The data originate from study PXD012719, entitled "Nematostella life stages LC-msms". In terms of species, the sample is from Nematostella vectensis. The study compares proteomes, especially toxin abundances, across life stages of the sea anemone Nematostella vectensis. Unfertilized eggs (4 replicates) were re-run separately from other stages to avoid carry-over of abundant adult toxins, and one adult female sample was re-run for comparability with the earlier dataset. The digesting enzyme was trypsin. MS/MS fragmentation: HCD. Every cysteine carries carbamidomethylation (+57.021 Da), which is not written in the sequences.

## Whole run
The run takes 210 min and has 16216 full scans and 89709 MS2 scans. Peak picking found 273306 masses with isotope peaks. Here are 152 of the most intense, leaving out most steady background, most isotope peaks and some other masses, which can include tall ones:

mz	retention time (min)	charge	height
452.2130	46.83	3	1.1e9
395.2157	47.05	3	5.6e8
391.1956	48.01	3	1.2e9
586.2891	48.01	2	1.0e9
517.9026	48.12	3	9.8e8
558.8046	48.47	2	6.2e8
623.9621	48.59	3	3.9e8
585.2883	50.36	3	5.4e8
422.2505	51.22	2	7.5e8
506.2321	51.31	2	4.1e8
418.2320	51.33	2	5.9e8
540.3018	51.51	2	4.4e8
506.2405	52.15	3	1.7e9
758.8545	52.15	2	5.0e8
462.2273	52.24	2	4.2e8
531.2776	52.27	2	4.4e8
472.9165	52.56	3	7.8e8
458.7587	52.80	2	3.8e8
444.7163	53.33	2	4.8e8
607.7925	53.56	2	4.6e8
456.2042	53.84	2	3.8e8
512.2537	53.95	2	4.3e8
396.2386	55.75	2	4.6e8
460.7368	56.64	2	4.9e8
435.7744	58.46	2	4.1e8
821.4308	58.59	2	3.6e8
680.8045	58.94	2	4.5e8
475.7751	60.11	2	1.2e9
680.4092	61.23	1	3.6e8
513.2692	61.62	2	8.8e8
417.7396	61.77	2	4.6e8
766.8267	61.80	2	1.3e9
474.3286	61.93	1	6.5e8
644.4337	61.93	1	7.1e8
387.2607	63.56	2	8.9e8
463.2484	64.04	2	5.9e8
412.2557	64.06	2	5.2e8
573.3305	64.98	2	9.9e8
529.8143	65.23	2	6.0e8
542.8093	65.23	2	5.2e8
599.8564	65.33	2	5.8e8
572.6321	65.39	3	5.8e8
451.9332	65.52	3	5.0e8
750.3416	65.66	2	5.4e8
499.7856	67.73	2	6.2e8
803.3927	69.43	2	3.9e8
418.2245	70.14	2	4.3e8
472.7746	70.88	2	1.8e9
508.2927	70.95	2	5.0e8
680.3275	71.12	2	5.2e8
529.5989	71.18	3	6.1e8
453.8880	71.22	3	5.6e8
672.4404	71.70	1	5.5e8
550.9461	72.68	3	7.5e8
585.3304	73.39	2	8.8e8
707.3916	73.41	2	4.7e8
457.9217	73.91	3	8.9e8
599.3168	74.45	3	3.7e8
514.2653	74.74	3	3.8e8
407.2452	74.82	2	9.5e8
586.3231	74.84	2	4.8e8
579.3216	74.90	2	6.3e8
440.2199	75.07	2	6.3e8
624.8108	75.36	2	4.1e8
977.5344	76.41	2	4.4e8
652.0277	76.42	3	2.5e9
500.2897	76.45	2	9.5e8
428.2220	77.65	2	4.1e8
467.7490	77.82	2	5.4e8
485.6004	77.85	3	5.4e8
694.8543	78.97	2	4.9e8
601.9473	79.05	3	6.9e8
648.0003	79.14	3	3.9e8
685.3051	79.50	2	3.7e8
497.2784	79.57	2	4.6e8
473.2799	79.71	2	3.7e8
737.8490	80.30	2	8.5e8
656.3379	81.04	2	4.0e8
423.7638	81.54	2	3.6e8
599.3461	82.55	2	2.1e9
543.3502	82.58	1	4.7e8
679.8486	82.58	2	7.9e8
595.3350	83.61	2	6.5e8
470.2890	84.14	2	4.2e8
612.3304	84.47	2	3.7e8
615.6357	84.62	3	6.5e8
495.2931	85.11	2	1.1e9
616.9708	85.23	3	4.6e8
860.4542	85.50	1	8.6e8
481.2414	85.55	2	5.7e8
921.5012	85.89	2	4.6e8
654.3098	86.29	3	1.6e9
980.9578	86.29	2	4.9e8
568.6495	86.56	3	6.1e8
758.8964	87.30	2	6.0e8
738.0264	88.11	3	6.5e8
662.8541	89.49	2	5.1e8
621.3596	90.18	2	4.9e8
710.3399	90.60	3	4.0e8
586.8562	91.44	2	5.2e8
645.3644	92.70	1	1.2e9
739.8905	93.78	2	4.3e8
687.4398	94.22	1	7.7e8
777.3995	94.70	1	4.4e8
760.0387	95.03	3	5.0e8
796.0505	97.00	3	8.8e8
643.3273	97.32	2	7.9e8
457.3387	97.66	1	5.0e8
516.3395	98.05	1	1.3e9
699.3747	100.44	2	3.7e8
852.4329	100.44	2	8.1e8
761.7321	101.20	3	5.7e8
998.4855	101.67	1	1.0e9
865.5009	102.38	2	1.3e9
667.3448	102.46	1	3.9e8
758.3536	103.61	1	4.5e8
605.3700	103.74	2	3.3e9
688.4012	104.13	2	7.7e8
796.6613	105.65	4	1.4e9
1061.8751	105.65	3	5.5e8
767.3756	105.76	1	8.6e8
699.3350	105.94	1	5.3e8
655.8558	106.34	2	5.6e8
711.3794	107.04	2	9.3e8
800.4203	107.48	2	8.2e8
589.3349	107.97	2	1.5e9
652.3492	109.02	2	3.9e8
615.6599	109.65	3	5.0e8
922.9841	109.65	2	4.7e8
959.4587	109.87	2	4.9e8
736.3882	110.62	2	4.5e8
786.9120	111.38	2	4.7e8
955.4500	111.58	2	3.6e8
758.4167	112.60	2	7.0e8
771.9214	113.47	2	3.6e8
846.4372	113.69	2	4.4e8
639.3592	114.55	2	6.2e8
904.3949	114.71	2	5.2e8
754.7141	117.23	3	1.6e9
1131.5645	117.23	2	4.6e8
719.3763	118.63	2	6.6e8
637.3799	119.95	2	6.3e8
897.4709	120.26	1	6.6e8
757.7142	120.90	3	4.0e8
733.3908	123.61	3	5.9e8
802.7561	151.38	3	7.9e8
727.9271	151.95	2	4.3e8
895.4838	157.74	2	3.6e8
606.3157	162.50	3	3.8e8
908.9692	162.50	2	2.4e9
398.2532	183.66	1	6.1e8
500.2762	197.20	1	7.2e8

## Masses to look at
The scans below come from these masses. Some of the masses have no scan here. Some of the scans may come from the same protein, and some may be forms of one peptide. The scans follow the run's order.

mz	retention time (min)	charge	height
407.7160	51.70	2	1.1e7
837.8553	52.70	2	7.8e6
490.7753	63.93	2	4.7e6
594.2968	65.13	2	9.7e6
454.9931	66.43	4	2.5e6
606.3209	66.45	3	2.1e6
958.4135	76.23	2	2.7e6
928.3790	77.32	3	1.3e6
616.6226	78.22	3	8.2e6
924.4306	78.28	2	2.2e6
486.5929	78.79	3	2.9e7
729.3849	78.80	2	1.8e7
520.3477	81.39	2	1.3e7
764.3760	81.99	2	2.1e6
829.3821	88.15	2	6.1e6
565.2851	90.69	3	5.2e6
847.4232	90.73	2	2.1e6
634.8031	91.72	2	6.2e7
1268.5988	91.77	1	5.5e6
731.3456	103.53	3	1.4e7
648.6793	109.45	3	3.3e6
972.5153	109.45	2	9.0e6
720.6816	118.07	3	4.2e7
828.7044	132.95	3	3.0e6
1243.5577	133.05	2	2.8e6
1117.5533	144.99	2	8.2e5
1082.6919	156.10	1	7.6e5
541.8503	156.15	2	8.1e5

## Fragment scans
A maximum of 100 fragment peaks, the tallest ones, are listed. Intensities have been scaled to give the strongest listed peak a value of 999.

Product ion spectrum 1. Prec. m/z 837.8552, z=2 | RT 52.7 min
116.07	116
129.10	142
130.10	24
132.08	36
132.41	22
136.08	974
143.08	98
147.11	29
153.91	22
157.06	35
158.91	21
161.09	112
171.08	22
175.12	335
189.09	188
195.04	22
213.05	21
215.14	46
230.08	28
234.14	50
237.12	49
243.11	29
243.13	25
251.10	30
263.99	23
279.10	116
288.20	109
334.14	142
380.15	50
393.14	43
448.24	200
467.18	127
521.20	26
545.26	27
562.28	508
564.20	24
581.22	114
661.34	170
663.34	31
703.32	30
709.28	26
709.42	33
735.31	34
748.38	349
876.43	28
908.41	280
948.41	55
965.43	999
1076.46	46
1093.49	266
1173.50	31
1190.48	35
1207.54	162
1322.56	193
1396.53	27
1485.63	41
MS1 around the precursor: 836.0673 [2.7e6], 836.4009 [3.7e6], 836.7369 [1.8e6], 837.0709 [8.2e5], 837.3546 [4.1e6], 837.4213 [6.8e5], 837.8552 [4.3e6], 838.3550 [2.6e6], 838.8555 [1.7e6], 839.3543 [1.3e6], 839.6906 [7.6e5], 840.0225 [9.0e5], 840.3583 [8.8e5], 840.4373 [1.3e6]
Best candidate: STYDNQGCSVNCIR as its M+1 isotope (high, 99%)
Protein: Hemicentin-1-like von Willebrand factor A domain-containing protein (NEMVEDRAFT_v1g207416, A7S664)
Fragment annotation: 175.12 y1, 288.20 y2, 448.24 y3, 562.28 y4, 661.34 y5, 748.38 y6, 908.41 y7, 965.43 y8, 1093.49 y9, 1322.56 y11, 1485.63 y12, 189.09 b2, 467.18 b4, 581.22 b5, 709.28 b6, 948.41 y8-NH3, 1076.46 y9-NH3, 171.08 b2-H2O, 334.14 b3-H2O, 564.20 b5-NH3, 161.09 a2, 230.08 DN internal, 243.11 NQ internal, 251.10 YD-CO internal, 279.10 YD internal, 380.15 TYD internal, 393.14 YDN internal, 521.20 YDNQ internal, 136.08 immonium Y

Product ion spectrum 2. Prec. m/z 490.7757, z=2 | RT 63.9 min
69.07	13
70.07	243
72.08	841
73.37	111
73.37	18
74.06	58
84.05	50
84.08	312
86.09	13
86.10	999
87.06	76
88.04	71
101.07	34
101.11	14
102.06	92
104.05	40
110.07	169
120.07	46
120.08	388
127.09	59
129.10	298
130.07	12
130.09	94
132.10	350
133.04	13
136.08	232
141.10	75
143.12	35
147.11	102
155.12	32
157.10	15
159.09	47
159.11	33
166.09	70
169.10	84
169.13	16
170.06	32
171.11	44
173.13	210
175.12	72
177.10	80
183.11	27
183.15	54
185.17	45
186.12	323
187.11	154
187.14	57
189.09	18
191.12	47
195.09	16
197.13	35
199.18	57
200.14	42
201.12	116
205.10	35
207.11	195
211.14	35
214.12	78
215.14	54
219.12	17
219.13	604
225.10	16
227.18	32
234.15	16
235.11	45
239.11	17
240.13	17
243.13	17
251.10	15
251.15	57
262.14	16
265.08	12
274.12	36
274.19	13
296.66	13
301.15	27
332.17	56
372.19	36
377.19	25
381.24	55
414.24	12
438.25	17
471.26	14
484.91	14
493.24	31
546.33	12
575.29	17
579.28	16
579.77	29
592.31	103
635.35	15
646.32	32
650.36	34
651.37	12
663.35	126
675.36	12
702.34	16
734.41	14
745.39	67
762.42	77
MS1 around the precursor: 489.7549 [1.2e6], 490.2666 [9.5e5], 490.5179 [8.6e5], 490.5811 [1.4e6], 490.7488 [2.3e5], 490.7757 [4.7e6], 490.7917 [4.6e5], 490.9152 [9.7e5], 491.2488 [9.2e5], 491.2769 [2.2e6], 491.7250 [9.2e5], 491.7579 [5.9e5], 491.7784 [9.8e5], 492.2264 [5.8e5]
Best candidate: KYSNVAVSL (fairly high, 95%)
Protein: Hemicentin-1-like von Willebrand factor A domain-containing protein (NEMVEDRAFT_v1g207416, A7S664)
Fragment annotation: 132.10 y1, 219.13 y2, 493.24 b4, 592.31 b5, 296.66 b5^2, 663.35 b6, 332.17 b6^2, 762.42 b7, 201.12 y2-H2O, 575.29 b5-NH3, 646.32 b6-NH3, 745.39 b7-NH3, 101.11 a1, 635.35 a6, 143.12 VA-CO internal, 159.11 VS-CO internal, 169.10 VS-H2O internal, 171.11 VA internal, 186.12 NV-CO internal, 187.11 VS internal, 214.12 NV internal, 251.10 YS internal, 301.15 SNV internal, 372.19 SNVA internal, 72.08 immonium V, 84.08 immonium K-NH3, 86.10 immonium L/I, 87.06 immonium N, 136.08 immonium Y

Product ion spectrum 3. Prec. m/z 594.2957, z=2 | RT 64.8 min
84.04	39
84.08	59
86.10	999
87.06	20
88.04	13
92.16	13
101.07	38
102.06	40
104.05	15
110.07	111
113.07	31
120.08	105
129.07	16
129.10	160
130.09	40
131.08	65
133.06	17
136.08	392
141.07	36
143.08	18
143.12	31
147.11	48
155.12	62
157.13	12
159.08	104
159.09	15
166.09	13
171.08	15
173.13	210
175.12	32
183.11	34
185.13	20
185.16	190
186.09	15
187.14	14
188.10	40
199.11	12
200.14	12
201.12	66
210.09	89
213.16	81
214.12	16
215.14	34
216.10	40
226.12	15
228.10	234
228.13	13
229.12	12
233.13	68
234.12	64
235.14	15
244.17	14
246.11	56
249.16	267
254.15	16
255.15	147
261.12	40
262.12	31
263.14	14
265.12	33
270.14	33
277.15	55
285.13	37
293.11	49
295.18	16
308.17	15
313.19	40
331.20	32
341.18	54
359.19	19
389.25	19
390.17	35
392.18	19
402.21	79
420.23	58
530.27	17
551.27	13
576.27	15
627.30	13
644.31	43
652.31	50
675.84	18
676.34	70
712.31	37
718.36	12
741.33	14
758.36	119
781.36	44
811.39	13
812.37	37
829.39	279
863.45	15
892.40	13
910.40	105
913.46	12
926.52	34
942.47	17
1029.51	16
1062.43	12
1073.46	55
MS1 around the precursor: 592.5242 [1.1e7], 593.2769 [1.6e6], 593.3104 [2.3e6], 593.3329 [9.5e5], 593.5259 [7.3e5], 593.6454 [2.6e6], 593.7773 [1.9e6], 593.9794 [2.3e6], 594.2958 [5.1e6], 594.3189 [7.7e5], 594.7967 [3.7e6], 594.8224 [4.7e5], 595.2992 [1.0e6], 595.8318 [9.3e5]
Best candidate: ASSIANNQFHV (high, 99%)
Protein: Hemicentin-1-like von Willebrand factor A domain-containing protein (NEMVEDRAFT_v1g207416, A7S664)
Fragment annotation: 255.15 y2, 402.21 y3, 530.27 y4, 644.31 y5, 758.36 y6, 829.39 y7, 942.47 y8, 1029.51 y9, 159.08 b2, 246.11 b3, 359.19 b4, 741.33 y6-NH3, 812.37 y7-NH3, 141.07 b2-H2O, 228.10 b3-H2O, 341.18 b4-H2O, 131.08 a2, 331.20 a4, 157.13 IA-CO internal, 173.13 SI-CO internal, 183.11 SI-H2O internal, 185.13 IA internal, 186.09 AN internal, 201.12 SI internal, 285.13 FH internal, 84.04 immonium Q-NH3, 86.10 immonium L/I, 87.06 immonium N, 101.07 immonium Q, 110.07 immonium H, 120.08 immonium F

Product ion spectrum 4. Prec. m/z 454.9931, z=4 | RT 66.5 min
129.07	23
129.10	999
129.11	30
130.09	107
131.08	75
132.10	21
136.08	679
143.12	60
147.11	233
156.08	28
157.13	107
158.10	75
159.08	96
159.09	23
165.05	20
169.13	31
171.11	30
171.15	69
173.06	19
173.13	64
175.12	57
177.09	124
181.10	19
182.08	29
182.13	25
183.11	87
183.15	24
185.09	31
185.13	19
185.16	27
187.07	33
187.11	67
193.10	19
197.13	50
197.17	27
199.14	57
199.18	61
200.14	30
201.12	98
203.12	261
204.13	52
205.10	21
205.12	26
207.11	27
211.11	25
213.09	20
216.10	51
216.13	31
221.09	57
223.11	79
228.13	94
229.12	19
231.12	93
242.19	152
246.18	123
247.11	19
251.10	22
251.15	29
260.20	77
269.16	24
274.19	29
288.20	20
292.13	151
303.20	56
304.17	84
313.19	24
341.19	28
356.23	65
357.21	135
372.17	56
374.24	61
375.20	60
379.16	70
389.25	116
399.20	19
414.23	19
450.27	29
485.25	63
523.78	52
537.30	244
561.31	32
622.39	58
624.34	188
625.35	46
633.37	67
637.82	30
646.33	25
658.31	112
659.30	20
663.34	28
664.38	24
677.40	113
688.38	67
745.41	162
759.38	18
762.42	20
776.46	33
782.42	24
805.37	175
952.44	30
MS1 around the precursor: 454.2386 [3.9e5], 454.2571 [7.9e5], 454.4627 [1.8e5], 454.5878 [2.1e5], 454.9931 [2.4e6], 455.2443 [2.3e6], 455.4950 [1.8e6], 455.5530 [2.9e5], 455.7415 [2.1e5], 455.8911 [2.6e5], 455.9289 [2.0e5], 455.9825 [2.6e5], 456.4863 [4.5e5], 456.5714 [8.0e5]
Best candidate: IKFPSKTEDFSYQVK (high, 99%)
Protein: Hemicentin-1-like von Willebrand factor A domain-containing protein (NEMVEDRAFT_v1g207416, A7S664)
Fragment annotation: 147.11 y1, 246.18 y2, 374.24 y3, 537.30 y4, 269.16 y4^2, 624.34 y5, 242.19 b2, 389.25 b3, 523.78 b9^2, 129.10 y1-H2O, 130.09 y1-NH3, 356.23 y3-H2O, 357.21 y3-NH3, 313.19 PSK internal, 379.16 SYQ internal, 414.23 PSKT internal, 658.31 PSKTED internal, 136.08 immonium Y

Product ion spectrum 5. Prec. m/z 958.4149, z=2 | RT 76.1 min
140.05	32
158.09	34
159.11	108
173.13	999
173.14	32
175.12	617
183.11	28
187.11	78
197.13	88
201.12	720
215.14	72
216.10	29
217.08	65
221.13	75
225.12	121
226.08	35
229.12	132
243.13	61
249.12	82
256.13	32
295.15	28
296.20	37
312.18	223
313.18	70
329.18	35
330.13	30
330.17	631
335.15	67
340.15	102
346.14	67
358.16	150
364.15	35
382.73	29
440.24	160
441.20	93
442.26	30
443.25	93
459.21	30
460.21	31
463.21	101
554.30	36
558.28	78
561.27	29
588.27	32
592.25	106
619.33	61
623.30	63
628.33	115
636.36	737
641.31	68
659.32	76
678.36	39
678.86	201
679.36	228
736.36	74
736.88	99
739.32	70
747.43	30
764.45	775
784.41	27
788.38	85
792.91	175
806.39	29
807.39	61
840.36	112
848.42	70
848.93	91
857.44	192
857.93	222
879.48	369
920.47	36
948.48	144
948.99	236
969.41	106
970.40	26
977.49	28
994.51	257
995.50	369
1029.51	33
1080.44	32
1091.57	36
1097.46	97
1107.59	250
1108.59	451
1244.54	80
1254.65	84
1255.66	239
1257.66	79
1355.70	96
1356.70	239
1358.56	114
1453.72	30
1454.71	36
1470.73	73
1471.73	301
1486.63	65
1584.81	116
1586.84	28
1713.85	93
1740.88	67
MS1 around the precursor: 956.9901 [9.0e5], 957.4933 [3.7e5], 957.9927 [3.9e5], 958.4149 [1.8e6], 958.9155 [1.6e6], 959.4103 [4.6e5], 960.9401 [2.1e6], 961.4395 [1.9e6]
Best candidate: SVENGANFQETFEQCR (fairly high, 90%)
Protein: Hemicentin-1-like von Willebrand factor A domain-containing protein (NEMVEDRAFT_v1g207416, A7S664)
Fragment annotation: 175.12 y1, 335.15 y2, 463.21 y3, 592.25 y4, 739.32 y5, 840.36 y6, 969.41 y7, 1097.46 y8, 1244.54 y9, 1358.56 y10, 1486.63 y12, 187.11 b2, 158.09 y1-NH3, 1080.44 y8-NH3, 159.11 a2
Probable co-eluting peptide: TVELDTFLDDKPVQHR, 2+, precursor 956.99. Ions: 201.12 b2, 330.17 b3, 440.24 y3, 443.25 b4, 558.28 b5, 636.36 y5, 659.32 b6, 764.45 y6, 806.39 b7, 879.48 y7, 994.51 y8, 1107.59 y9, 1254.65 y10, 1355.70 y11, 1470.73 y12

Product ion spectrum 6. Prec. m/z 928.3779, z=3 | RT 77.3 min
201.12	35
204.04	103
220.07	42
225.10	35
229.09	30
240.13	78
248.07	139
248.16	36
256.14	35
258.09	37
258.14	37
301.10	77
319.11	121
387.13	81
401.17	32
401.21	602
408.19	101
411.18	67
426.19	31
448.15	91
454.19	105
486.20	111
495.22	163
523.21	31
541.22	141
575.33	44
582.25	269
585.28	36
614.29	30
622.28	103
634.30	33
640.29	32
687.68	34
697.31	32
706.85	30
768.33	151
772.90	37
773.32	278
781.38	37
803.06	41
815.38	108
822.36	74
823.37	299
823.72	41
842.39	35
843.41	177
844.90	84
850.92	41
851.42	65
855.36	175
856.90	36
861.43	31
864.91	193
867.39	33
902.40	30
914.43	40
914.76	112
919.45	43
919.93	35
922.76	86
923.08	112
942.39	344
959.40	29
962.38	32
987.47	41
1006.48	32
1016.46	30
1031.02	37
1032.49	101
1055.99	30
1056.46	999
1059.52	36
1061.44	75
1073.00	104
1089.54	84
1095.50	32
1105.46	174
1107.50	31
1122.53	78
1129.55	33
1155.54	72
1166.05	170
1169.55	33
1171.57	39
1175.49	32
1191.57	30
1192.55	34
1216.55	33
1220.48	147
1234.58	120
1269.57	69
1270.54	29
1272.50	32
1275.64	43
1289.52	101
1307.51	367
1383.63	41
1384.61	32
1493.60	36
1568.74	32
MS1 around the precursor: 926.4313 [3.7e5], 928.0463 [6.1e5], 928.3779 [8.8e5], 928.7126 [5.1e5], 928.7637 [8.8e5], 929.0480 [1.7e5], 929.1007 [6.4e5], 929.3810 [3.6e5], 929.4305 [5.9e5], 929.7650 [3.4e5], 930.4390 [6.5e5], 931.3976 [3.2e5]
Best candidate: CSAEKPCEVNGGWSDYSSWSSCTK as its M+1 isotope (high, 98%)
Protein: Hemicentin-1-like von Willebrand factor A domain-containing protein (NEMVEDRAFT_v1g207416, A7S664)
Fragment annotation: 248.16 y2, 408.19 y3, 495.22 y4, 582.25 y5, 768.33 y6, 855.36 y7, 942.39 y8, 1105.46 y9, 1220.48 y10, 1307.51 y11, 1493.60 y12, 248.07 b2, 319.11 b3, 448.15 b4, 962.38 b8, 1061.44 b9, 1175.49 b10, 1289.52 b12, 301.10 b3-H2O, 1272.50 b12-NH3, 773.32 b14-NH3^2, 220.07 a2, 229.09 NGG internal, 387.13 PCE internal, 486.20 PCEV internal

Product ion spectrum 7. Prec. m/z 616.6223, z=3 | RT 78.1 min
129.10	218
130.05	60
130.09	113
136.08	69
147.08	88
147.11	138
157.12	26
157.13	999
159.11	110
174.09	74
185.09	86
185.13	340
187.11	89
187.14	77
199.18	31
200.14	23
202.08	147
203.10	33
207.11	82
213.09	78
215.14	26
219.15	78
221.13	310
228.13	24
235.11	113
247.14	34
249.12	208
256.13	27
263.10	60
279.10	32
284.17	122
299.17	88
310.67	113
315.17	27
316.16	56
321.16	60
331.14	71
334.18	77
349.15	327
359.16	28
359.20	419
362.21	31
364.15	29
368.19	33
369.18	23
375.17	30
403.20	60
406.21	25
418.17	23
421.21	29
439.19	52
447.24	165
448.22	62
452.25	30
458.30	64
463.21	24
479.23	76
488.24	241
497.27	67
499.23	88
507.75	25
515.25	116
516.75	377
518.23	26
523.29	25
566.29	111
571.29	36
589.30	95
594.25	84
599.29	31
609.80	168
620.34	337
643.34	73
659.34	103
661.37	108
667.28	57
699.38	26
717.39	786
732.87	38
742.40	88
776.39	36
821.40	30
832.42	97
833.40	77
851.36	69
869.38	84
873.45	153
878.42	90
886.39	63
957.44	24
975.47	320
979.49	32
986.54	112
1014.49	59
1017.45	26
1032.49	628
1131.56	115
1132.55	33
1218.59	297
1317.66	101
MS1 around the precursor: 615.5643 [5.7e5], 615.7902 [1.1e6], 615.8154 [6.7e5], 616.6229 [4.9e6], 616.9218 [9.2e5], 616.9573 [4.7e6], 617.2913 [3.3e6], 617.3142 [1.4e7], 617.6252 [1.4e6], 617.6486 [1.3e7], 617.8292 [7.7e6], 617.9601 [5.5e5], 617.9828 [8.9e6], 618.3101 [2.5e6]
Best candidate: MKDYETTFDPPASAFK (high, 99%)
Protein: Hemicentin-1-like von Willebrand factor A domain-containing protein (NEMVEDRAFT_v1g207416, A7S664)
Fragment annotation: 147.11 y1, 452.25 y4, 523.29 y5, 620.34 y6, 310.67 y6^2, 717.39 y7, 359.20 y7^2, 832.42 y8, 979.49 y9, 375.17 b3, 667.28 b5, 869.38 b7, 129.10 y1-H2O, 130.09 y1-NH3, 699.38 y7-H2O, 851.36 b7-H2O, 256.13 PAS internal, 364.15 TFD internal, 571.29 PPASAF internal, 136.08 immonium Y
Probable co-eluting peptide: AINSFVSVGPGCTIYHK, 3+, precursor 617.31. Ions: 185.13 b2, 284.17 y2, 299.17 b3, 447.24 y3, 661.37 y5, 821.40 y6, 878.42 y7, 975.47 y8, 1032.49 y9, 1131.56 y10, 1218.59 y11, 1317.66 y12

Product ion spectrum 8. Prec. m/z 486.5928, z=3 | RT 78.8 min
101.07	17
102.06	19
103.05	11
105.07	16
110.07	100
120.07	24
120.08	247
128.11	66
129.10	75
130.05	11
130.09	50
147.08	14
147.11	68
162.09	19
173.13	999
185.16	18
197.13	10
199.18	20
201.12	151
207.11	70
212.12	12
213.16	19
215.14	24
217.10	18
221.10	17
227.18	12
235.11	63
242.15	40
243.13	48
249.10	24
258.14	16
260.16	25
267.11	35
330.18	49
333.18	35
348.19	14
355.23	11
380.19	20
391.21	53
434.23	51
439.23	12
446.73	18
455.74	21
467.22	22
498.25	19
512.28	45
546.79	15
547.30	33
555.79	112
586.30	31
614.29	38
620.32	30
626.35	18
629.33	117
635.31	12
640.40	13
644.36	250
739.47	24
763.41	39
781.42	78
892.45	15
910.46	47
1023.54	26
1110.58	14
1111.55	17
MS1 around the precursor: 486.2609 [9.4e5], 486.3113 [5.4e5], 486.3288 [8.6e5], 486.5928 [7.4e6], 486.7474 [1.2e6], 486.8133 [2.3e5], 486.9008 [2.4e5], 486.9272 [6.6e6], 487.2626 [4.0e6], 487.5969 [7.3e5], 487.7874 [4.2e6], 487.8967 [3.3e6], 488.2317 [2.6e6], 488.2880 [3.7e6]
Best candidate: SIFSLEHPLTGEK (high, 99%)
Protein: Hemicentin-1-like von Willebrand factor A domain-containing protein (NEMVEDRAFT_v1g207416, A7S664)
Fragment annotation: 147.11 y1, 333.18 y3, 434.23 y4, 547.30 y5, 644.36 y6, 781.42 y7, 391.21 y7^2, 910.46 y8, 455.74 y8^2, 1023.54 y9, 512.28 y9^2, 1110.58 y10, 555.79 y10^2, 629.33 y11^2, 201.12 b2, 348.19 b3, 129.10 y1-H2O, 130.09 y1-NH3, 258.14 y2-H2O, 626.35 y6-H2O, 763.41 y7-H2O, 892.45 y8-H2O, 446.73 y8-H2O^2, 546.79 y10-H2O^2, 620.32 y11-H2O^2, 330.18 b3-H2O, 173.13 a2, 197.13 LT-H2O internal, 207.11 FS-CO internal, 215.14 LT internal, 217.10 FS-H2O internal, 235.11 FS internal, 243.13 LE internal, 249.10 EH-H2O internal, 267.11 EH internal, 380.19 LEH internal, 467.22 SLEH internal, 498.25 PLTGE internal, 102.06 immonium E, 110.07 immonium H, 120.08 immonium F

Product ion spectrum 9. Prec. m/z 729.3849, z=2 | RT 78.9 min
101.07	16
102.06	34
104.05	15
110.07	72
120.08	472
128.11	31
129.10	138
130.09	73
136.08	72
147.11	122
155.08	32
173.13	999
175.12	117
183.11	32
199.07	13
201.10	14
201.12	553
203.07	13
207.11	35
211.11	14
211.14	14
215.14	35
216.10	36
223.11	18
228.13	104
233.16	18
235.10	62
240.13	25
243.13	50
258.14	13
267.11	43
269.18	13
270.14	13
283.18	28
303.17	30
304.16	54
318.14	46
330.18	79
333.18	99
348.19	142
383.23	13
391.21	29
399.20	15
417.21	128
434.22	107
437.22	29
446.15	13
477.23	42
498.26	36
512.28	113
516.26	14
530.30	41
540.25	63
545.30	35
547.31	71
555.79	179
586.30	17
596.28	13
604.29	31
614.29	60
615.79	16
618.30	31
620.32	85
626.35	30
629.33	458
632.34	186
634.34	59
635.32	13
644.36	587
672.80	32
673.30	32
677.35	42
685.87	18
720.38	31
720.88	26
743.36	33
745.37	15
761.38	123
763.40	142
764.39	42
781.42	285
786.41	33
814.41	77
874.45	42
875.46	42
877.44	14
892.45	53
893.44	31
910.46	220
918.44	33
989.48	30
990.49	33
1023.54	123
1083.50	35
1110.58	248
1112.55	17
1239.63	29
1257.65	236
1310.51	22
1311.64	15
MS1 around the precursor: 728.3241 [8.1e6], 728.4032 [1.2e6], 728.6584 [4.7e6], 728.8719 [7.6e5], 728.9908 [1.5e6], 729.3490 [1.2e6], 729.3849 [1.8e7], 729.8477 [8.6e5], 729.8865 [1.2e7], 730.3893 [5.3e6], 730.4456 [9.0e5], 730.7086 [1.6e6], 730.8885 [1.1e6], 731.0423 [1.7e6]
Same neutral mass as scan 8, at another charge and at about the same time. Recurring here: scan 8's y7, y7^2, y8, y9, y9^2, y10, y10^2 and y11^2.
Best candidate: SIFSLEHPLTGEK (high, 99%)
Protein: Hemicentin-1-like von Willebrand factor A domain-containing protein (NEMVEDRAFT_v1g207416, A7S664)
Fragment annotation: 147.11 y1, 333.18 y3, 434.22 y4, 547.31 y5, 644.36 y6, 781.42 y7, 391.21 y7^2, 910.46 y8, 1023.54 y9, 512.28 y9^2, 1110.58 y10, 555.79 y10^2, 1257.65 y11, 629.33 y11^2, 685.87 y12^2, 201.12 b2, 348.19 b3, 677.35 b6, 814.41 b7, 129.10 y1-H2O, 130.09 y1-NH3, 258.14 y2-H2O, 626.35 y6-H2O, 764.39 y7-NH3, 892.45 y8-H2O, 1239.63 y11-H2O, 620.32 y11-H2O^2, 183.11 b2-H2O, 330.18 b3-H2O, 530.30 b5-H2O, 173.13 a2, 786.41 a7, 720.38 precursor-H2O^2, 720.88 precursor-NH3^2, 211.14 PL internal, 215.14 LT internal, 243.13 LE internal, 267.11 EH internal, 477.23 FSLE internal, 498.26 PLTGE internal, 102.06 immonium E, 110.07 immonium H, 120.08 immonium F

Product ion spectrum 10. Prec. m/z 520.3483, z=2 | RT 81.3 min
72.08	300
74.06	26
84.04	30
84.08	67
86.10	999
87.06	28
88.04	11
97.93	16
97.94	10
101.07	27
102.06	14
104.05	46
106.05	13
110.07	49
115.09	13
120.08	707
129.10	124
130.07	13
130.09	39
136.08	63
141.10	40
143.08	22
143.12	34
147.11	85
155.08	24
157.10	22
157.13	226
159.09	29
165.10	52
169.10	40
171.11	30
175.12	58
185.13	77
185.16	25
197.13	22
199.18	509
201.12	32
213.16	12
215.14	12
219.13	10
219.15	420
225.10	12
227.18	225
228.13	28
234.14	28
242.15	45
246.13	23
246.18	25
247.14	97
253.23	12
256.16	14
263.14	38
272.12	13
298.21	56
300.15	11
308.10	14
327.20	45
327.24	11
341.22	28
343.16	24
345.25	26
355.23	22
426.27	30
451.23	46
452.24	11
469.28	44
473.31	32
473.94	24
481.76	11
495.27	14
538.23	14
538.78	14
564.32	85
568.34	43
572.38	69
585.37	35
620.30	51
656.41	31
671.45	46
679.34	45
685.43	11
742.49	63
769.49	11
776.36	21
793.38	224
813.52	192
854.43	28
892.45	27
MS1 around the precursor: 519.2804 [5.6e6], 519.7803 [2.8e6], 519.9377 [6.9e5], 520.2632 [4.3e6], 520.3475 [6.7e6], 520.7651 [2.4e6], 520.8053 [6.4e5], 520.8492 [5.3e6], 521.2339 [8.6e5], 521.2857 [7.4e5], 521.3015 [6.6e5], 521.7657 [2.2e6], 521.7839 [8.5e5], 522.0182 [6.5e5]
Best candidate: LLAAVVQVVK (high, 99%)
Protein: Hemicentin-1-like von Willebrand factor A domain-containing protein (NEMVEDRAFT_v1g207416, A7S664)
Fragment annotation: 147.11 y1, 246.18 y2, 345.25 y3, 473.31 y4, 572.38 y5, 671.45 y6, 742.49 y7, 813.52 y8, 227.18 b2, 298.21 b3, 129.10 y1-H2O, 130.09 y1-NH3, 327.24 y3-H2O, 199.18 a2, 115.09 AA-CO internal, 143.08 AA internal, 143.12 AV-CO internal, 157.13 LA-CO internal, 171.11 AV internal, 185.13 LA internal, 228.13 VQ internal, 242.15 AAV internal, 256.16 LAA internal, 327.20 VVQ internal, 341.22 AAVV internal, 355.23 LAAV internal, 426.27 VVQV internal, 72.08 immonium V, 84.04 immonium Q-NH3, 84.08 immonium K-NH3, 86.10 immonium L/I, 101.07 immonium Q

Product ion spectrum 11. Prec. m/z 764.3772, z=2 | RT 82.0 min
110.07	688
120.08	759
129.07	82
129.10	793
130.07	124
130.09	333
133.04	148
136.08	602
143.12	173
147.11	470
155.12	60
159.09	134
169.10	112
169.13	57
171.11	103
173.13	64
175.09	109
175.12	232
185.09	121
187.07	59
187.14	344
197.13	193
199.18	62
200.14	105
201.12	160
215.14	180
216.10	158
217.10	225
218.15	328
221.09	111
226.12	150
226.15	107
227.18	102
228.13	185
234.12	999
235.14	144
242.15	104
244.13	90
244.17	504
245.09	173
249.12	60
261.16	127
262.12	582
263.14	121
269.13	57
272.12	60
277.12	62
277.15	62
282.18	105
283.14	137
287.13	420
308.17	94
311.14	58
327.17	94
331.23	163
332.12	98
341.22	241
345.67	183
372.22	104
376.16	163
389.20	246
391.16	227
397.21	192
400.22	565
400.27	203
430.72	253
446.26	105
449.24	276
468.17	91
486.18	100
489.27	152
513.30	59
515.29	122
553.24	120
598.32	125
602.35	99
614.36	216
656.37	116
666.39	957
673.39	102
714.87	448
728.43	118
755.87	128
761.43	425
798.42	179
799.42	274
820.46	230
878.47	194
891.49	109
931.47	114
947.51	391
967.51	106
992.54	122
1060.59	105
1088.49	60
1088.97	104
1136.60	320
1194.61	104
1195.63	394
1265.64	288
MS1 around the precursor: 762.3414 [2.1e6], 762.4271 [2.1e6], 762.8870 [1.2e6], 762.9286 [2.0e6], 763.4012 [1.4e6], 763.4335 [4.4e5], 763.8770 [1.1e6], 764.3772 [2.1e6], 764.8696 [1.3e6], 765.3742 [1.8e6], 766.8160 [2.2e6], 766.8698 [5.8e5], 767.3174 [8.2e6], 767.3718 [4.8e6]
Best candidate: YGSCLWFVDRPK (high, 99%)
Protein: Hemicentin-1-like von Willebrand factor A domain-containing protein (NEMVEDRAFT_v1g207416, A7S664)
Fragment annotation: 147.11 y1, 244.17 y2, 400.27 y3, 515.29 y4, 614.36 y5, 761.43 y6, 947.51 y7, 1060.59 y8, 221.09 b2, 129.10 y1-H2O, 130.09 y1-NH3, 226.15 y2-H2O, 755.87 precursor-NH3^2, 120.08 immonium F, 133.04 immonium C(cam), 136.08 immonium Y, 159.09 immonium W

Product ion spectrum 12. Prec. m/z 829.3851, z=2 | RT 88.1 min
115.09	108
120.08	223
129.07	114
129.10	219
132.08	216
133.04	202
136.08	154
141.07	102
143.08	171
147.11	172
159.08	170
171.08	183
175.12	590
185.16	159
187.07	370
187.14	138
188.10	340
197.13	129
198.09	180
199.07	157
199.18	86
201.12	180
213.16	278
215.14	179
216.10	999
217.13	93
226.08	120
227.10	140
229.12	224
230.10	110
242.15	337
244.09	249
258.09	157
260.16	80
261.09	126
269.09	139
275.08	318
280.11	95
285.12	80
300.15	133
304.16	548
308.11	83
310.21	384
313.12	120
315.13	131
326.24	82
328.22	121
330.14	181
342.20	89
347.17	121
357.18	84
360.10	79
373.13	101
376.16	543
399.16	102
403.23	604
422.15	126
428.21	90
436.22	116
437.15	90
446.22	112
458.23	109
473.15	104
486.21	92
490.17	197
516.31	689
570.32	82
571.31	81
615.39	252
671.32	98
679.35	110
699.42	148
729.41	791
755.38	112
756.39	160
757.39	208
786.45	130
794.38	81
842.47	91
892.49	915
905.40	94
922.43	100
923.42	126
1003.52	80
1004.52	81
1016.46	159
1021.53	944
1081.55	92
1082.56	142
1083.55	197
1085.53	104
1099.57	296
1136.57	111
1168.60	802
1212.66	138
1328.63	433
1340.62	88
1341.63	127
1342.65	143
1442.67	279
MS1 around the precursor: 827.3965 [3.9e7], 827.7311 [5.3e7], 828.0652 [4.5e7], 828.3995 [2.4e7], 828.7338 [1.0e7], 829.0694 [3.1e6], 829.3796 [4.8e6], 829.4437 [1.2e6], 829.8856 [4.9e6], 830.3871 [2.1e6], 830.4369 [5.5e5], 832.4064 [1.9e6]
Best candidate: NTNCFEYNVLVER (high, 99%)
Protein: Hemicentin-1-like von Willebrand factor A domain-containing protein (NEMVEDRAFT_v1g207416, A7S664)
Fragment annotation: 175.12 y1, 304.16 y2, 403.23 y3, 516.31 y4, 615.39 y5, 892.49 y7, 1021.53 y8, 1168.60 y9, 1328.63 y10, 1442.67 y11, 216.10 b2, 330.14 b3, 490.17 b4, 1003.52 y8-H2O, 198.09 b2-H2O, 199.07 b2-NH3, 313.12 b3-NH3, 473.15 b4-NH3, 188.10 a2, 185.16 VL-CO internal, 201.12 VE-CO internal, 213.16 VL internal, 229.12 VE internal, 275.08 NC internal, 280.11 CF-CO internal, 308.11 CF internal, 342.20 LVE internal, 422.15 NCF internal, 437.15 CFE internal, 120.08 immonium F, 133.04 immonium C(cam), 136.08 immonium Y, 1004.52 y8-H2O M+1

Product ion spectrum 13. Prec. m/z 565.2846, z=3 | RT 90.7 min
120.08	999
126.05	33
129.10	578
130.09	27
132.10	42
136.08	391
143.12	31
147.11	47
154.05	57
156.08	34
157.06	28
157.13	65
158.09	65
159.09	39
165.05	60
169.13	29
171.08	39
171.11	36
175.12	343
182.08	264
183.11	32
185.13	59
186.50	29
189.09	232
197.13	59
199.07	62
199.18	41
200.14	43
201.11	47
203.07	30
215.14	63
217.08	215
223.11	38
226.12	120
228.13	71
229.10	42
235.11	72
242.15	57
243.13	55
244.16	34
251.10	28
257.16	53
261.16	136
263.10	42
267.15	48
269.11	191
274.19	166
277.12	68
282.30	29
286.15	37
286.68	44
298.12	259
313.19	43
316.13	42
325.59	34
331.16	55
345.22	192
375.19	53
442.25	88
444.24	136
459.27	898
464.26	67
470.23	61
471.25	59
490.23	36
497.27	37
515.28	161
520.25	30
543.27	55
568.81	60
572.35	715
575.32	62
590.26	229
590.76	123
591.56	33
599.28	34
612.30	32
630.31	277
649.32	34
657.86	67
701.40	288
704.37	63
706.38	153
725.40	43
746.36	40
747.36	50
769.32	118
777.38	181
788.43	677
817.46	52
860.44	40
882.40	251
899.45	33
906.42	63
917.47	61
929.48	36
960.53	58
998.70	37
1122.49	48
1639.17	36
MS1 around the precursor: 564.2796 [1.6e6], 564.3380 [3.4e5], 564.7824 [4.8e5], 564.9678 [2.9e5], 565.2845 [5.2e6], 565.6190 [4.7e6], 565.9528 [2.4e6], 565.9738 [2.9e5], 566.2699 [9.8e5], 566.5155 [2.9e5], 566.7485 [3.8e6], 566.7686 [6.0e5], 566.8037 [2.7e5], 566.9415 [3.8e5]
Best candidate: SDKIADFESEINAVR (high, 99%)
Protein: Hemicentin-1-like von Willebrand factor A domain-containing protein (NEMVEDRAFT_v1g207416, A7S664)
Fragment annotation: 175.12 y1, 274.19 y2, 345.22 y3, 459.27 y4, 572.35 y5, 701.40 y6, 788.43 y7, 917.47 y8, 203.07 b2, 331.16 b3, 444.24 b4, 515.28 b5, 630.31 b6, 777.38 b7, 906.42 b8, 1122.49 b10, 158.09 y1-NH3, 257.16 y2-NH3, 899.45 y8-H2O, 497.27 b5-H2O, 612.30 b6-H2O, 143.12 AV-CO internal, 157.13 IA-CO internal, 171.11 AV internal, 185.13 IA internal, 189.09 ES-CO internal, 199.07 ES-H2O internal, 200.14 IN-CO internal, 215.14 EI-CO internal, 217.08 ES internal, 228.13 IN internal, 235.11 DF-CO internal, 243.13 EI internal, 263.10 DF internal, 277.12 FE internal, 120.08 immonium F

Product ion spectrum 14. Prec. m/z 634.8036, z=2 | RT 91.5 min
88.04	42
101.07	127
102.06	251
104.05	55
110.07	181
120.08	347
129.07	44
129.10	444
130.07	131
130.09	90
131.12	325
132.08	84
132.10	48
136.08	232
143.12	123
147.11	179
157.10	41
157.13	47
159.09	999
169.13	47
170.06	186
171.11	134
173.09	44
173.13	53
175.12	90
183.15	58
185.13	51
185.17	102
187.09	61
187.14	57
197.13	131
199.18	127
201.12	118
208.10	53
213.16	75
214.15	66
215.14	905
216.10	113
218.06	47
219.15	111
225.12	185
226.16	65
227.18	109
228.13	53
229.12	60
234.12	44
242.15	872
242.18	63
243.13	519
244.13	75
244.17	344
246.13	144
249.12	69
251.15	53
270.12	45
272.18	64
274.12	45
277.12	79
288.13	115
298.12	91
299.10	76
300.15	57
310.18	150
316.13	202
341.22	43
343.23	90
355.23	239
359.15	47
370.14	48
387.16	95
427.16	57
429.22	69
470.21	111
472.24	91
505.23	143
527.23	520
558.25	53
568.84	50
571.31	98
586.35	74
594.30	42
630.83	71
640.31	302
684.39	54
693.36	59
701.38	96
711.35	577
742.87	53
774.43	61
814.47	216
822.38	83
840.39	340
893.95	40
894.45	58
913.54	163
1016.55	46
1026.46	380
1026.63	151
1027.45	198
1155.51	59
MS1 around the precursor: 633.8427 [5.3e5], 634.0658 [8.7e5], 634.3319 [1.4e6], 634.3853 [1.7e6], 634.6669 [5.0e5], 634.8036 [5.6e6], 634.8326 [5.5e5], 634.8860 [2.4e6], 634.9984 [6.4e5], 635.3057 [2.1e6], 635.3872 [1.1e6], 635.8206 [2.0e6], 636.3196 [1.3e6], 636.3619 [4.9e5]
Best candidate: LEWEALGCYK (high, 99%)
Protein: Hemicentin-1-like von Willebrand factor A domain-containing protein (NEMVEDRAFT_v1g207416, A7S664)
Fragment annotation: 147.11 y1, 310.18 y2, 470.21 y3, 527.23 y4, 640.31 y5, 711.35 y6, 840.39 y7, 1026.46 y8, 1155.51 y9, 243.13 b2, 429.22 b3, 558.25 b4, 129.10 y1-H2O, 130.09 y1-NH3, 822.38 y7-H2O, 505.23 y8-NH3^2, 225.12 b2-H2O, 215.14 a2, 242.15 ALG internal, 387.16 WEA internal, 102.06 immonium E, 136.08 immonium Y, 159.09 immonium W

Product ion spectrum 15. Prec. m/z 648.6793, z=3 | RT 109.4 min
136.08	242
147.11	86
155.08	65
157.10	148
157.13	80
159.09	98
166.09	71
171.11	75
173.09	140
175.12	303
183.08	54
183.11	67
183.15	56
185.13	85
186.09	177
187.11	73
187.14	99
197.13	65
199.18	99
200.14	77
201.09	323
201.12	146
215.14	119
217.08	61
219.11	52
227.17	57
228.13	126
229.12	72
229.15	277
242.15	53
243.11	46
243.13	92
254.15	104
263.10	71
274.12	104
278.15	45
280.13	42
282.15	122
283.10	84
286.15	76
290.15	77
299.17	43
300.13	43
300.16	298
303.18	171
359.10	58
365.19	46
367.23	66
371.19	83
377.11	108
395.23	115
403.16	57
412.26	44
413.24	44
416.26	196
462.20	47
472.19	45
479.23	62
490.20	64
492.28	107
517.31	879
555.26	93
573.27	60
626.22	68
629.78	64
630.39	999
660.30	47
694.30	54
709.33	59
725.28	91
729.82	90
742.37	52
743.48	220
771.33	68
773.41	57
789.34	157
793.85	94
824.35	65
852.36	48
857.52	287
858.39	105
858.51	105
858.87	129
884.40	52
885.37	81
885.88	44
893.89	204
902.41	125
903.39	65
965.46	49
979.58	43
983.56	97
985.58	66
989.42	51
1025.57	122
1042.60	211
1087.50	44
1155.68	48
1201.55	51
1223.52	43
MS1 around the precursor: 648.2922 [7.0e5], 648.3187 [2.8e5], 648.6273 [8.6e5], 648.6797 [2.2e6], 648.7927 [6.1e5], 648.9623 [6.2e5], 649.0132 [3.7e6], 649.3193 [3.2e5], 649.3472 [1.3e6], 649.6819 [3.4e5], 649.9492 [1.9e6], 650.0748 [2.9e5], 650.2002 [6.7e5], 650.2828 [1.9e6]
Best candidate: EAVLCSEIGQNLLTIQR (high, 99%)
Protein: Hemicentin-1-like von Willebrand factor A domain-containing protein (NEMVEDRAFT_v1g207416, A7S664)
Fragment annotation: 175.12 y1, 303.18 y2, 416.26 y3, 517.31 y4, 630.39 y5, 743.48 y6, 857.52 y7, 985.58 y8, 1042.60 y9, 1155.68 y10, 201.09 b2, 300.16 b3, 413.24 b4, 573.27 b5, 660.30 b6, 789.34 b7, 1087.50 b10, 1201.55 b11, 286.15 y2-NH3, 1025.57 y9-NH3, 183.08 b2-H2O, 282.15 b3-H2O, 395.23 b4-H2O, 555.26 b5-H2O, 771.33 b7-H2O, 173.09 a2, 171.11 AV internal, 186.09 GQ internal, 187.14 LT-CO internal, 197.13 LT-H2O internal, 199.18 LL-CO internal, 200.14 NL-CO internal, 215.14 LT internal, 217.08 SE internal, 227.17 LL internal, 228.13 NL internal, 242.15 IQ internal, 243.11 QN internal, 243.13 EI internal, 274.12 LC internal, 299.17 IGQ internal, 300.13 GQN internal, 359.10 CSE-H2O internal, 377.11 CSE internal, 490.20 LCSE internal

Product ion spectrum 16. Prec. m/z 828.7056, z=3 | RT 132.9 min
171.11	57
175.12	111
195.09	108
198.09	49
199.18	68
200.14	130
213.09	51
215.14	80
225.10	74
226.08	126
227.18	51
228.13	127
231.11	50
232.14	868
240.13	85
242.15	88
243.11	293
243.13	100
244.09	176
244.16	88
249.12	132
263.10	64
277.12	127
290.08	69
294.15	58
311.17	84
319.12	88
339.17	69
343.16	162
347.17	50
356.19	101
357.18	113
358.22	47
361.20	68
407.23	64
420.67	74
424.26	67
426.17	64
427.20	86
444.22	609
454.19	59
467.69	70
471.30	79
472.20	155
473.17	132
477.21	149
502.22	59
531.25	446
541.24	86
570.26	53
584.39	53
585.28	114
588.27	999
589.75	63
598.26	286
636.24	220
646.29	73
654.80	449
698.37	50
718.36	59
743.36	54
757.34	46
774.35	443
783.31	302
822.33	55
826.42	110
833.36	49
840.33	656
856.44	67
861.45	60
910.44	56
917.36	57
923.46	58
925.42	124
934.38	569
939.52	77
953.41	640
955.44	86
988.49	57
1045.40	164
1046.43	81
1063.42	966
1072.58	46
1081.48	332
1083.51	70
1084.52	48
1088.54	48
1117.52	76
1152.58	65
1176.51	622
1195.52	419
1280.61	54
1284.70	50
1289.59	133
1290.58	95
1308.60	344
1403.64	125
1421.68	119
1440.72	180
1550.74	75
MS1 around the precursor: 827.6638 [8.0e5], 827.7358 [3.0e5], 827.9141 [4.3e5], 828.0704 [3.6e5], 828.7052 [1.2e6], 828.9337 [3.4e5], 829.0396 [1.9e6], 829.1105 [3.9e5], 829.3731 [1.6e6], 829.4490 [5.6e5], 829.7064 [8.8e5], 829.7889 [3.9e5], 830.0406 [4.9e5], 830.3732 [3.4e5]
Best candidate: HGYDYFGIQNLIECWGSPDGR (high, 99%)
Protein: Hemicentin-1-like von Willebrand factor A domain-containing protein (NEMVEDRAFT_v1g207416, A7S664)
Fragment annotation: 175.12 y1, 232.14 y2, 347.17 y3, 444.22 y4, 531.25 y5, 588.27 y6, 774.35 y7, 934.38 y8, 467.69 y8^2, 1063.42 y9, 1176.51 y10, 1289.59 y11, 1403.64 y12, 195.09 b2, 473.17 b4, 636.24 b5, 783.31 b6, 840.33 b7, 420.67 b7^2, 953.41 b8, 477.21 b8^2, 1081.48 b9, 541.24 b9^2, 1195.52 b10, 598.26 b10^2, 1308.60 b11, 654.80 b11^2, 1421.68 b12, 1550.74 b13, 427.20 y4-NH3, 570.26 y6-H2O, 917.36 y8-NH3, 1045.40 y9-H2O, 822.33 b7-H2O, 589.75 b10-NH3^2, 1290.58 b11-H2O, 646.29 b11-NH3^2, 925.42 a8, 1280.61 a11, 171.11 GI internal, 199.18 LI-CO internal, 200.14 NL-CO internal, 213.09 PD internal, 215.14 IE-CO internal, 227.18 LI internal, 228.13 NL internal, 242.15 IQ internal, 243.11 QN internal, 243.13 IE internal, 290.08 EC internal, 356.19 IQN internal, 426.17 DYF internal

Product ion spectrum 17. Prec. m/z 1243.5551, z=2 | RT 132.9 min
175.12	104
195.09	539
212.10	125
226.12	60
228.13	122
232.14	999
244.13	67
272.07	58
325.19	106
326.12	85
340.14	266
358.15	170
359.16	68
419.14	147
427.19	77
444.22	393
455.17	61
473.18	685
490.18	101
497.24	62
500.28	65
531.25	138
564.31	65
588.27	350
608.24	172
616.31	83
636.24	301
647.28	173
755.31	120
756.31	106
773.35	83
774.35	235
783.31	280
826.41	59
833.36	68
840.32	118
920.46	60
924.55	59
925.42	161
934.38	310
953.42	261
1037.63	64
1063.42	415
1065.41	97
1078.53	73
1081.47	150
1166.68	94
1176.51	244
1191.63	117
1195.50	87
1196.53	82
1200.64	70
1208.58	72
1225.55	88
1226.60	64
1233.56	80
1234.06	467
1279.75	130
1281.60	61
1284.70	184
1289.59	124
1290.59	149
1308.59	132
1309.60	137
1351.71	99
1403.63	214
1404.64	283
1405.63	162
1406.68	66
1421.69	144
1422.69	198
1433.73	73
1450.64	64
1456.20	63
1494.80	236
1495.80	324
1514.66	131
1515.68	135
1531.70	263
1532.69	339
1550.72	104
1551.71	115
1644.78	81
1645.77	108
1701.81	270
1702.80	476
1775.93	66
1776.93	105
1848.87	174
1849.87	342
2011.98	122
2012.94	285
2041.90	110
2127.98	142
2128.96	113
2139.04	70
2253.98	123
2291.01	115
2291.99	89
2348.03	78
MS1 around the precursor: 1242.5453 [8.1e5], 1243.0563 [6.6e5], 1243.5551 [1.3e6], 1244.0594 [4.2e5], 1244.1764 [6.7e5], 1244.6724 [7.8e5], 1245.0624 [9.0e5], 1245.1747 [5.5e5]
Best candidate: HGYDYFGIQNLIECWGSPDGR as its M+2 isotope (high, 99%)
Protein: Hemicentin-1-like von Willebrand factor A domain-containing protein (NEMVEDRAFT_v1g207416, A7S664)
Fragment annotation: 175.12 y1, 232.14 y2, 444.22 y4, 531.25 y5, 588.27 y6, 774.35 y7, 934.38 y8, 1063.42 y9, 1176.51 y10, 1289.59 y11, 1403.63 y12, 1531.70 y13, 1644.78 y14, 1701.81 y15, 1848.87 y16, 195.09 b2, 358.15 b3, 473.18 b4, 636.24 b5, 783.31 b6, 840.32 b7, 953.42 b8, 1081.47 b9, 1308.59 b11, 1421.69 b12, 1550.72 b13, 427.19 y4-NH3, 1514.66 y13-NH3, 340.14 b3-H2O, 455.17 b4-H2O, 1290.59 b11-H2O, 1404.64 b12-NH3, 2291.99 b20-H2O, 608.24 a5, 755.31 a6, 925.42 a8, 1233.56 precursor-H2O^2, 228.13 NL internal, 1234.06 precursor-H2O^2 M+1, 1309.60 b11 M+1, 1422.69 b12 M+1, 1515.68 y13-NH3 M+1, 1532.69 y13 M+1, 1551.71 b13 M+1, 1849.87 y16 M+1

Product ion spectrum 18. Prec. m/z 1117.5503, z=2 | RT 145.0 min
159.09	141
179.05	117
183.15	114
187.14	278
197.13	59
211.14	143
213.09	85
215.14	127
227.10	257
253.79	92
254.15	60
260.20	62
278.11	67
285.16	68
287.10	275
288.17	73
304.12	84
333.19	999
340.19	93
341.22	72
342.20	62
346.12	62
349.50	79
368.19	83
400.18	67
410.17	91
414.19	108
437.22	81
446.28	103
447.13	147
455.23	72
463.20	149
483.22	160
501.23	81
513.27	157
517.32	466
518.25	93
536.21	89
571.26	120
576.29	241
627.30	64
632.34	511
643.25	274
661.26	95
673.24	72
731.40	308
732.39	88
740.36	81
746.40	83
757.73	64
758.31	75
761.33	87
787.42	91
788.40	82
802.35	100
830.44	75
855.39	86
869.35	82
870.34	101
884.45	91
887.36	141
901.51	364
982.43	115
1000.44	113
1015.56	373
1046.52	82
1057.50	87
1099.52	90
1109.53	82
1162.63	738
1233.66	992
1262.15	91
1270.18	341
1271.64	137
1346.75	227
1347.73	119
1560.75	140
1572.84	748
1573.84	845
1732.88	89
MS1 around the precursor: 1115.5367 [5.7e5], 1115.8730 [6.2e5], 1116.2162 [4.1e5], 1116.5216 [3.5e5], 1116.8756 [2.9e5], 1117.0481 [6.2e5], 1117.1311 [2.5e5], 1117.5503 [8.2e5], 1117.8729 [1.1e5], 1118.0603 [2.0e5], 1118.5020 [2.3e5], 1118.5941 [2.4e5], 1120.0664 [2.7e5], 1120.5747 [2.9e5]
Best candidate: TLGGGDCPELAFNGIVDAIWK as its M+1 isotope (high, 99%)
Protein: Hemicentin-1-like von Willebrand factor A domain-containing protein (NEMVEDRAFT_v1g207416, A7S664)
Fragment annotation: 333.19 y2, 446.28 y3, 517.32 y4, 632.34 y5, 731.40 y6, 901.51 y8, 1015.56 y9, 1162.63 y10, 1233.66 y11, 1346.75 y12, 1572.84 y14, 1732.88 y15, 215.14 b2, 501.23 b6, 661.26 b7, 758.31 b8, 887.36 b9, 1000.44 b10, 197.13 b2-H2O, 254.15 b3-H2O, 368.19 b5-H2O, 483.22 b6-H2O, 643.25 b7-H2O, 869.35 b9-H2O, 982.43 b10-H2O, 187.14 a2, 227.10 PE internal, 285.16 NGI internal, 287.10 GGGD internal, 340.19 PEL internal, 159.09 immonium W, 1573.84 y14 M+1

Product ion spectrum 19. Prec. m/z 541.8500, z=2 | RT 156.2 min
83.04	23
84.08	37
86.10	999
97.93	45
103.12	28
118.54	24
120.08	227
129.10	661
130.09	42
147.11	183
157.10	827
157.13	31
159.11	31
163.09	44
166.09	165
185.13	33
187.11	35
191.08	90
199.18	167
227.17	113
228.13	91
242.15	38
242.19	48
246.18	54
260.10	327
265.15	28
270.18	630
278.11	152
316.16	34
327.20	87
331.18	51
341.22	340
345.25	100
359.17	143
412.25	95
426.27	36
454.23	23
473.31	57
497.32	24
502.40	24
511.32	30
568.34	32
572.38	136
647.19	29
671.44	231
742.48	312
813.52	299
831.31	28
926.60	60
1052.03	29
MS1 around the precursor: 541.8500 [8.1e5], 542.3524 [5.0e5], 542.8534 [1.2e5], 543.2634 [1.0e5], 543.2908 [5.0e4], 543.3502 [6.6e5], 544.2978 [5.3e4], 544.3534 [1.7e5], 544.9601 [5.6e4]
Compared with scan 10, this peptide measures about 43.00 Da heavier. The peaks in common include scan 10's y1, y2, y3, y4, y5, y6, y7 and y8. Shifted by that mass: scan 10's b2 to 270.18, b3 to 341.22.
Best candidate: (carb)-LLAAVVQVVK (fairly high, 90%)
Protein: Hemicentin-1-like von Willebrand factor A domain-containing protein (NEMVEDRAFT_v1g207416, A7S664)
Fragment annotation: 147.11 y1, 246.18 y2, 345.25 y3, 473.31 y4, 572.38 y5, 671.44 y6, 742.48 y7, 813.52 y8, 926.60 y9, 157.10 b1, 270.18 b2, 341.22 b3, 412.25 b4, 511.32 b5, 130.09 y1-NH3, 129.10 a1, 242.19 a2, 157.13 LA-CO internal, 185.13 LA internal, 228.13 VQ internal, 242.15 AAV internal, 327.20 VVQ internal, 426.27 VVQV internal, 84.08 immonium K-NH3, 86.10 immonium L/I

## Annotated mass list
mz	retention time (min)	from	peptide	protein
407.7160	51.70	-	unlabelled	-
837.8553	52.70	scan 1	STYDNQGCSVNCIR as its M+1 isotope	Hemicentin-1-like von Willebrand factor A domain-containing protein (A7S664)
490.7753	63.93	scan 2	KYSNVAVSL	Hemicentin-1-like von Willebrand factor A domain-containing protein (A7S664)
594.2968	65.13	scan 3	ASSIANNQFHV	Hemicentin-1-like von Willebrand factor A domain-containing protein (A7S664)
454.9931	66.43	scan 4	IKFPSKTEDFSYQVK	Hemicentin-1-like von Willebrand factor A domain-containing protein (A7S664)
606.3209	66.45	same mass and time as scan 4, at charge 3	IKFPSKTEDFSYQVK	Hemicentin-1-like von Willebrand factor A domain-containing protein (A7S664)
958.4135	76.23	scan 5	SVENGANFQETFEQCR	Hemicentin-1-like von Willebrand factor A domain-containing protein (A7S664)
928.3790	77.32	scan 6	CSAEKPCEVNGGWSDYSSWSSCTK as its M+1 isotope	Hemicentin-1-like von Willebrand factor A domain-containing protein (A7S664)
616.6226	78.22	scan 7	MKDYETTFDPPASAFK	Hemicentin-1-like von Willebrand factor A domain-containing protein (A7S664)
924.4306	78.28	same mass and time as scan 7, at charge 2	MKDYETTFDPPASAFK	Hemicentin-1-like von Willebrand factor A domain-containing protein (A7S664)
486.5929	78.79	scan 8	SIFSLEHPLTGEK	Hemicentin-1-like von Willebrand factor A domain-containing protein (A7S664)
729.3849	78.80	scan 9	SIFSLEHPLTGEK	Hemicentin-1-like von Willebrand factor A domain-containing protein (A7S664)
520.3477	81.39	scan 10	LLAAVVQVVK	Hemicentin-1-like von Willebrand factor A domain-containing protein (A7S664)
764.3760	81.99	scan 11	YGSCLWFVDRPK	Hemicentin-1-like von Willebrand factor A domain-containing protein (A7S664)
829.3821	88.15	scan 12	NTNCFEYNVLVER	Hemicentin-1-like von Willebrand factor A domain-containing protein (A7S664)
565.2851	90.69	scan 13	SDKIADFESEINAVR	Hemicentin-1-like von Willebrand factor A domain-containing protein (A7S664)
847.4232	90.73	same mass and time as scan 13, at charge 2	SDKIADFESEINAVR	Hemicentin-1-like von Willebrand factor A domain-containing protein (A7S664)
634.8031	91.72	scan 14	LEWEALGCYK	Hemicentin-1-like von Willebrand factor A domain-containing protein (A7S664)
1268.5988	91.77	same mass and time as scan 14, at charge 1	LEWEALGCYK	Hemicentin-1-like von Willebrand factor A domain-containing protein (A7S664)
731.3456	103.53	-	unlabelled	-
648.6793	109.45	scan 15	EAVLCSEIGQNLLTIQR	Hemicentin-1-like von Willebrand factor A domain-containing protein (A7S664)
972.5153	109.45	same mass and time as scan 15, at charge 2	EAVLCSEIGQNLLTIQR	Hemicentin-1-like von Willebrand factor A domain-containing protein (A7S664)
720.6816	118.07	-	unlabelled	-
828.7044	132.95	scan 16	HGYDYFGIQNLIECWGSPDGR	Hemicentin-1-like von Willebrand factor A domain-containing protein (A7S664)
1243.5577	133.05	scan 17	HGYDYFGIQNLIECWGSPDGR as its M+2 isotope	Hemicentin-1-like von Willebrand factor A domain-containing protein (A7S664)
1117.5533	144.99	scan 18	TLGGGDCPELAFNGIVDAIWK as its M+1 isotope	Hemicentin-1-like von Willebrand factor A domain-containing protein (A7S664)
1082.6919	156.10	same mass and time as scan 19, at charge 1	(carb)-LLAAVVQVVK	Hemicentin-1-like von Willebrand factor A domain-containing protein (A7S664)
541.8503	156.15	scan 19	(carb)-LLAAVVQVVK	Hemicentin-1-like von Willebrand factor A domain-containing protein (A7S664)

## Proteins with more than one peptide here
- Scans 1, 2, 3, 4, 5, 6, 7, 8, 9, 10, 11, 12, 13, 14, 15, 16, 17, 18 and 19: 16 peptides of Hemicentin-1-like von Willebrand factor A domain-containing protein (NEMVEDRAFT_v1g207416, A7S664). These scans cover residues 20-29, 42-57, 63-97, 144-156, 163-186, 426-435, 602-637, 797-808, 814-839, 849-861, 894-909, 933-949 and 998-1006 of its 1040 residues.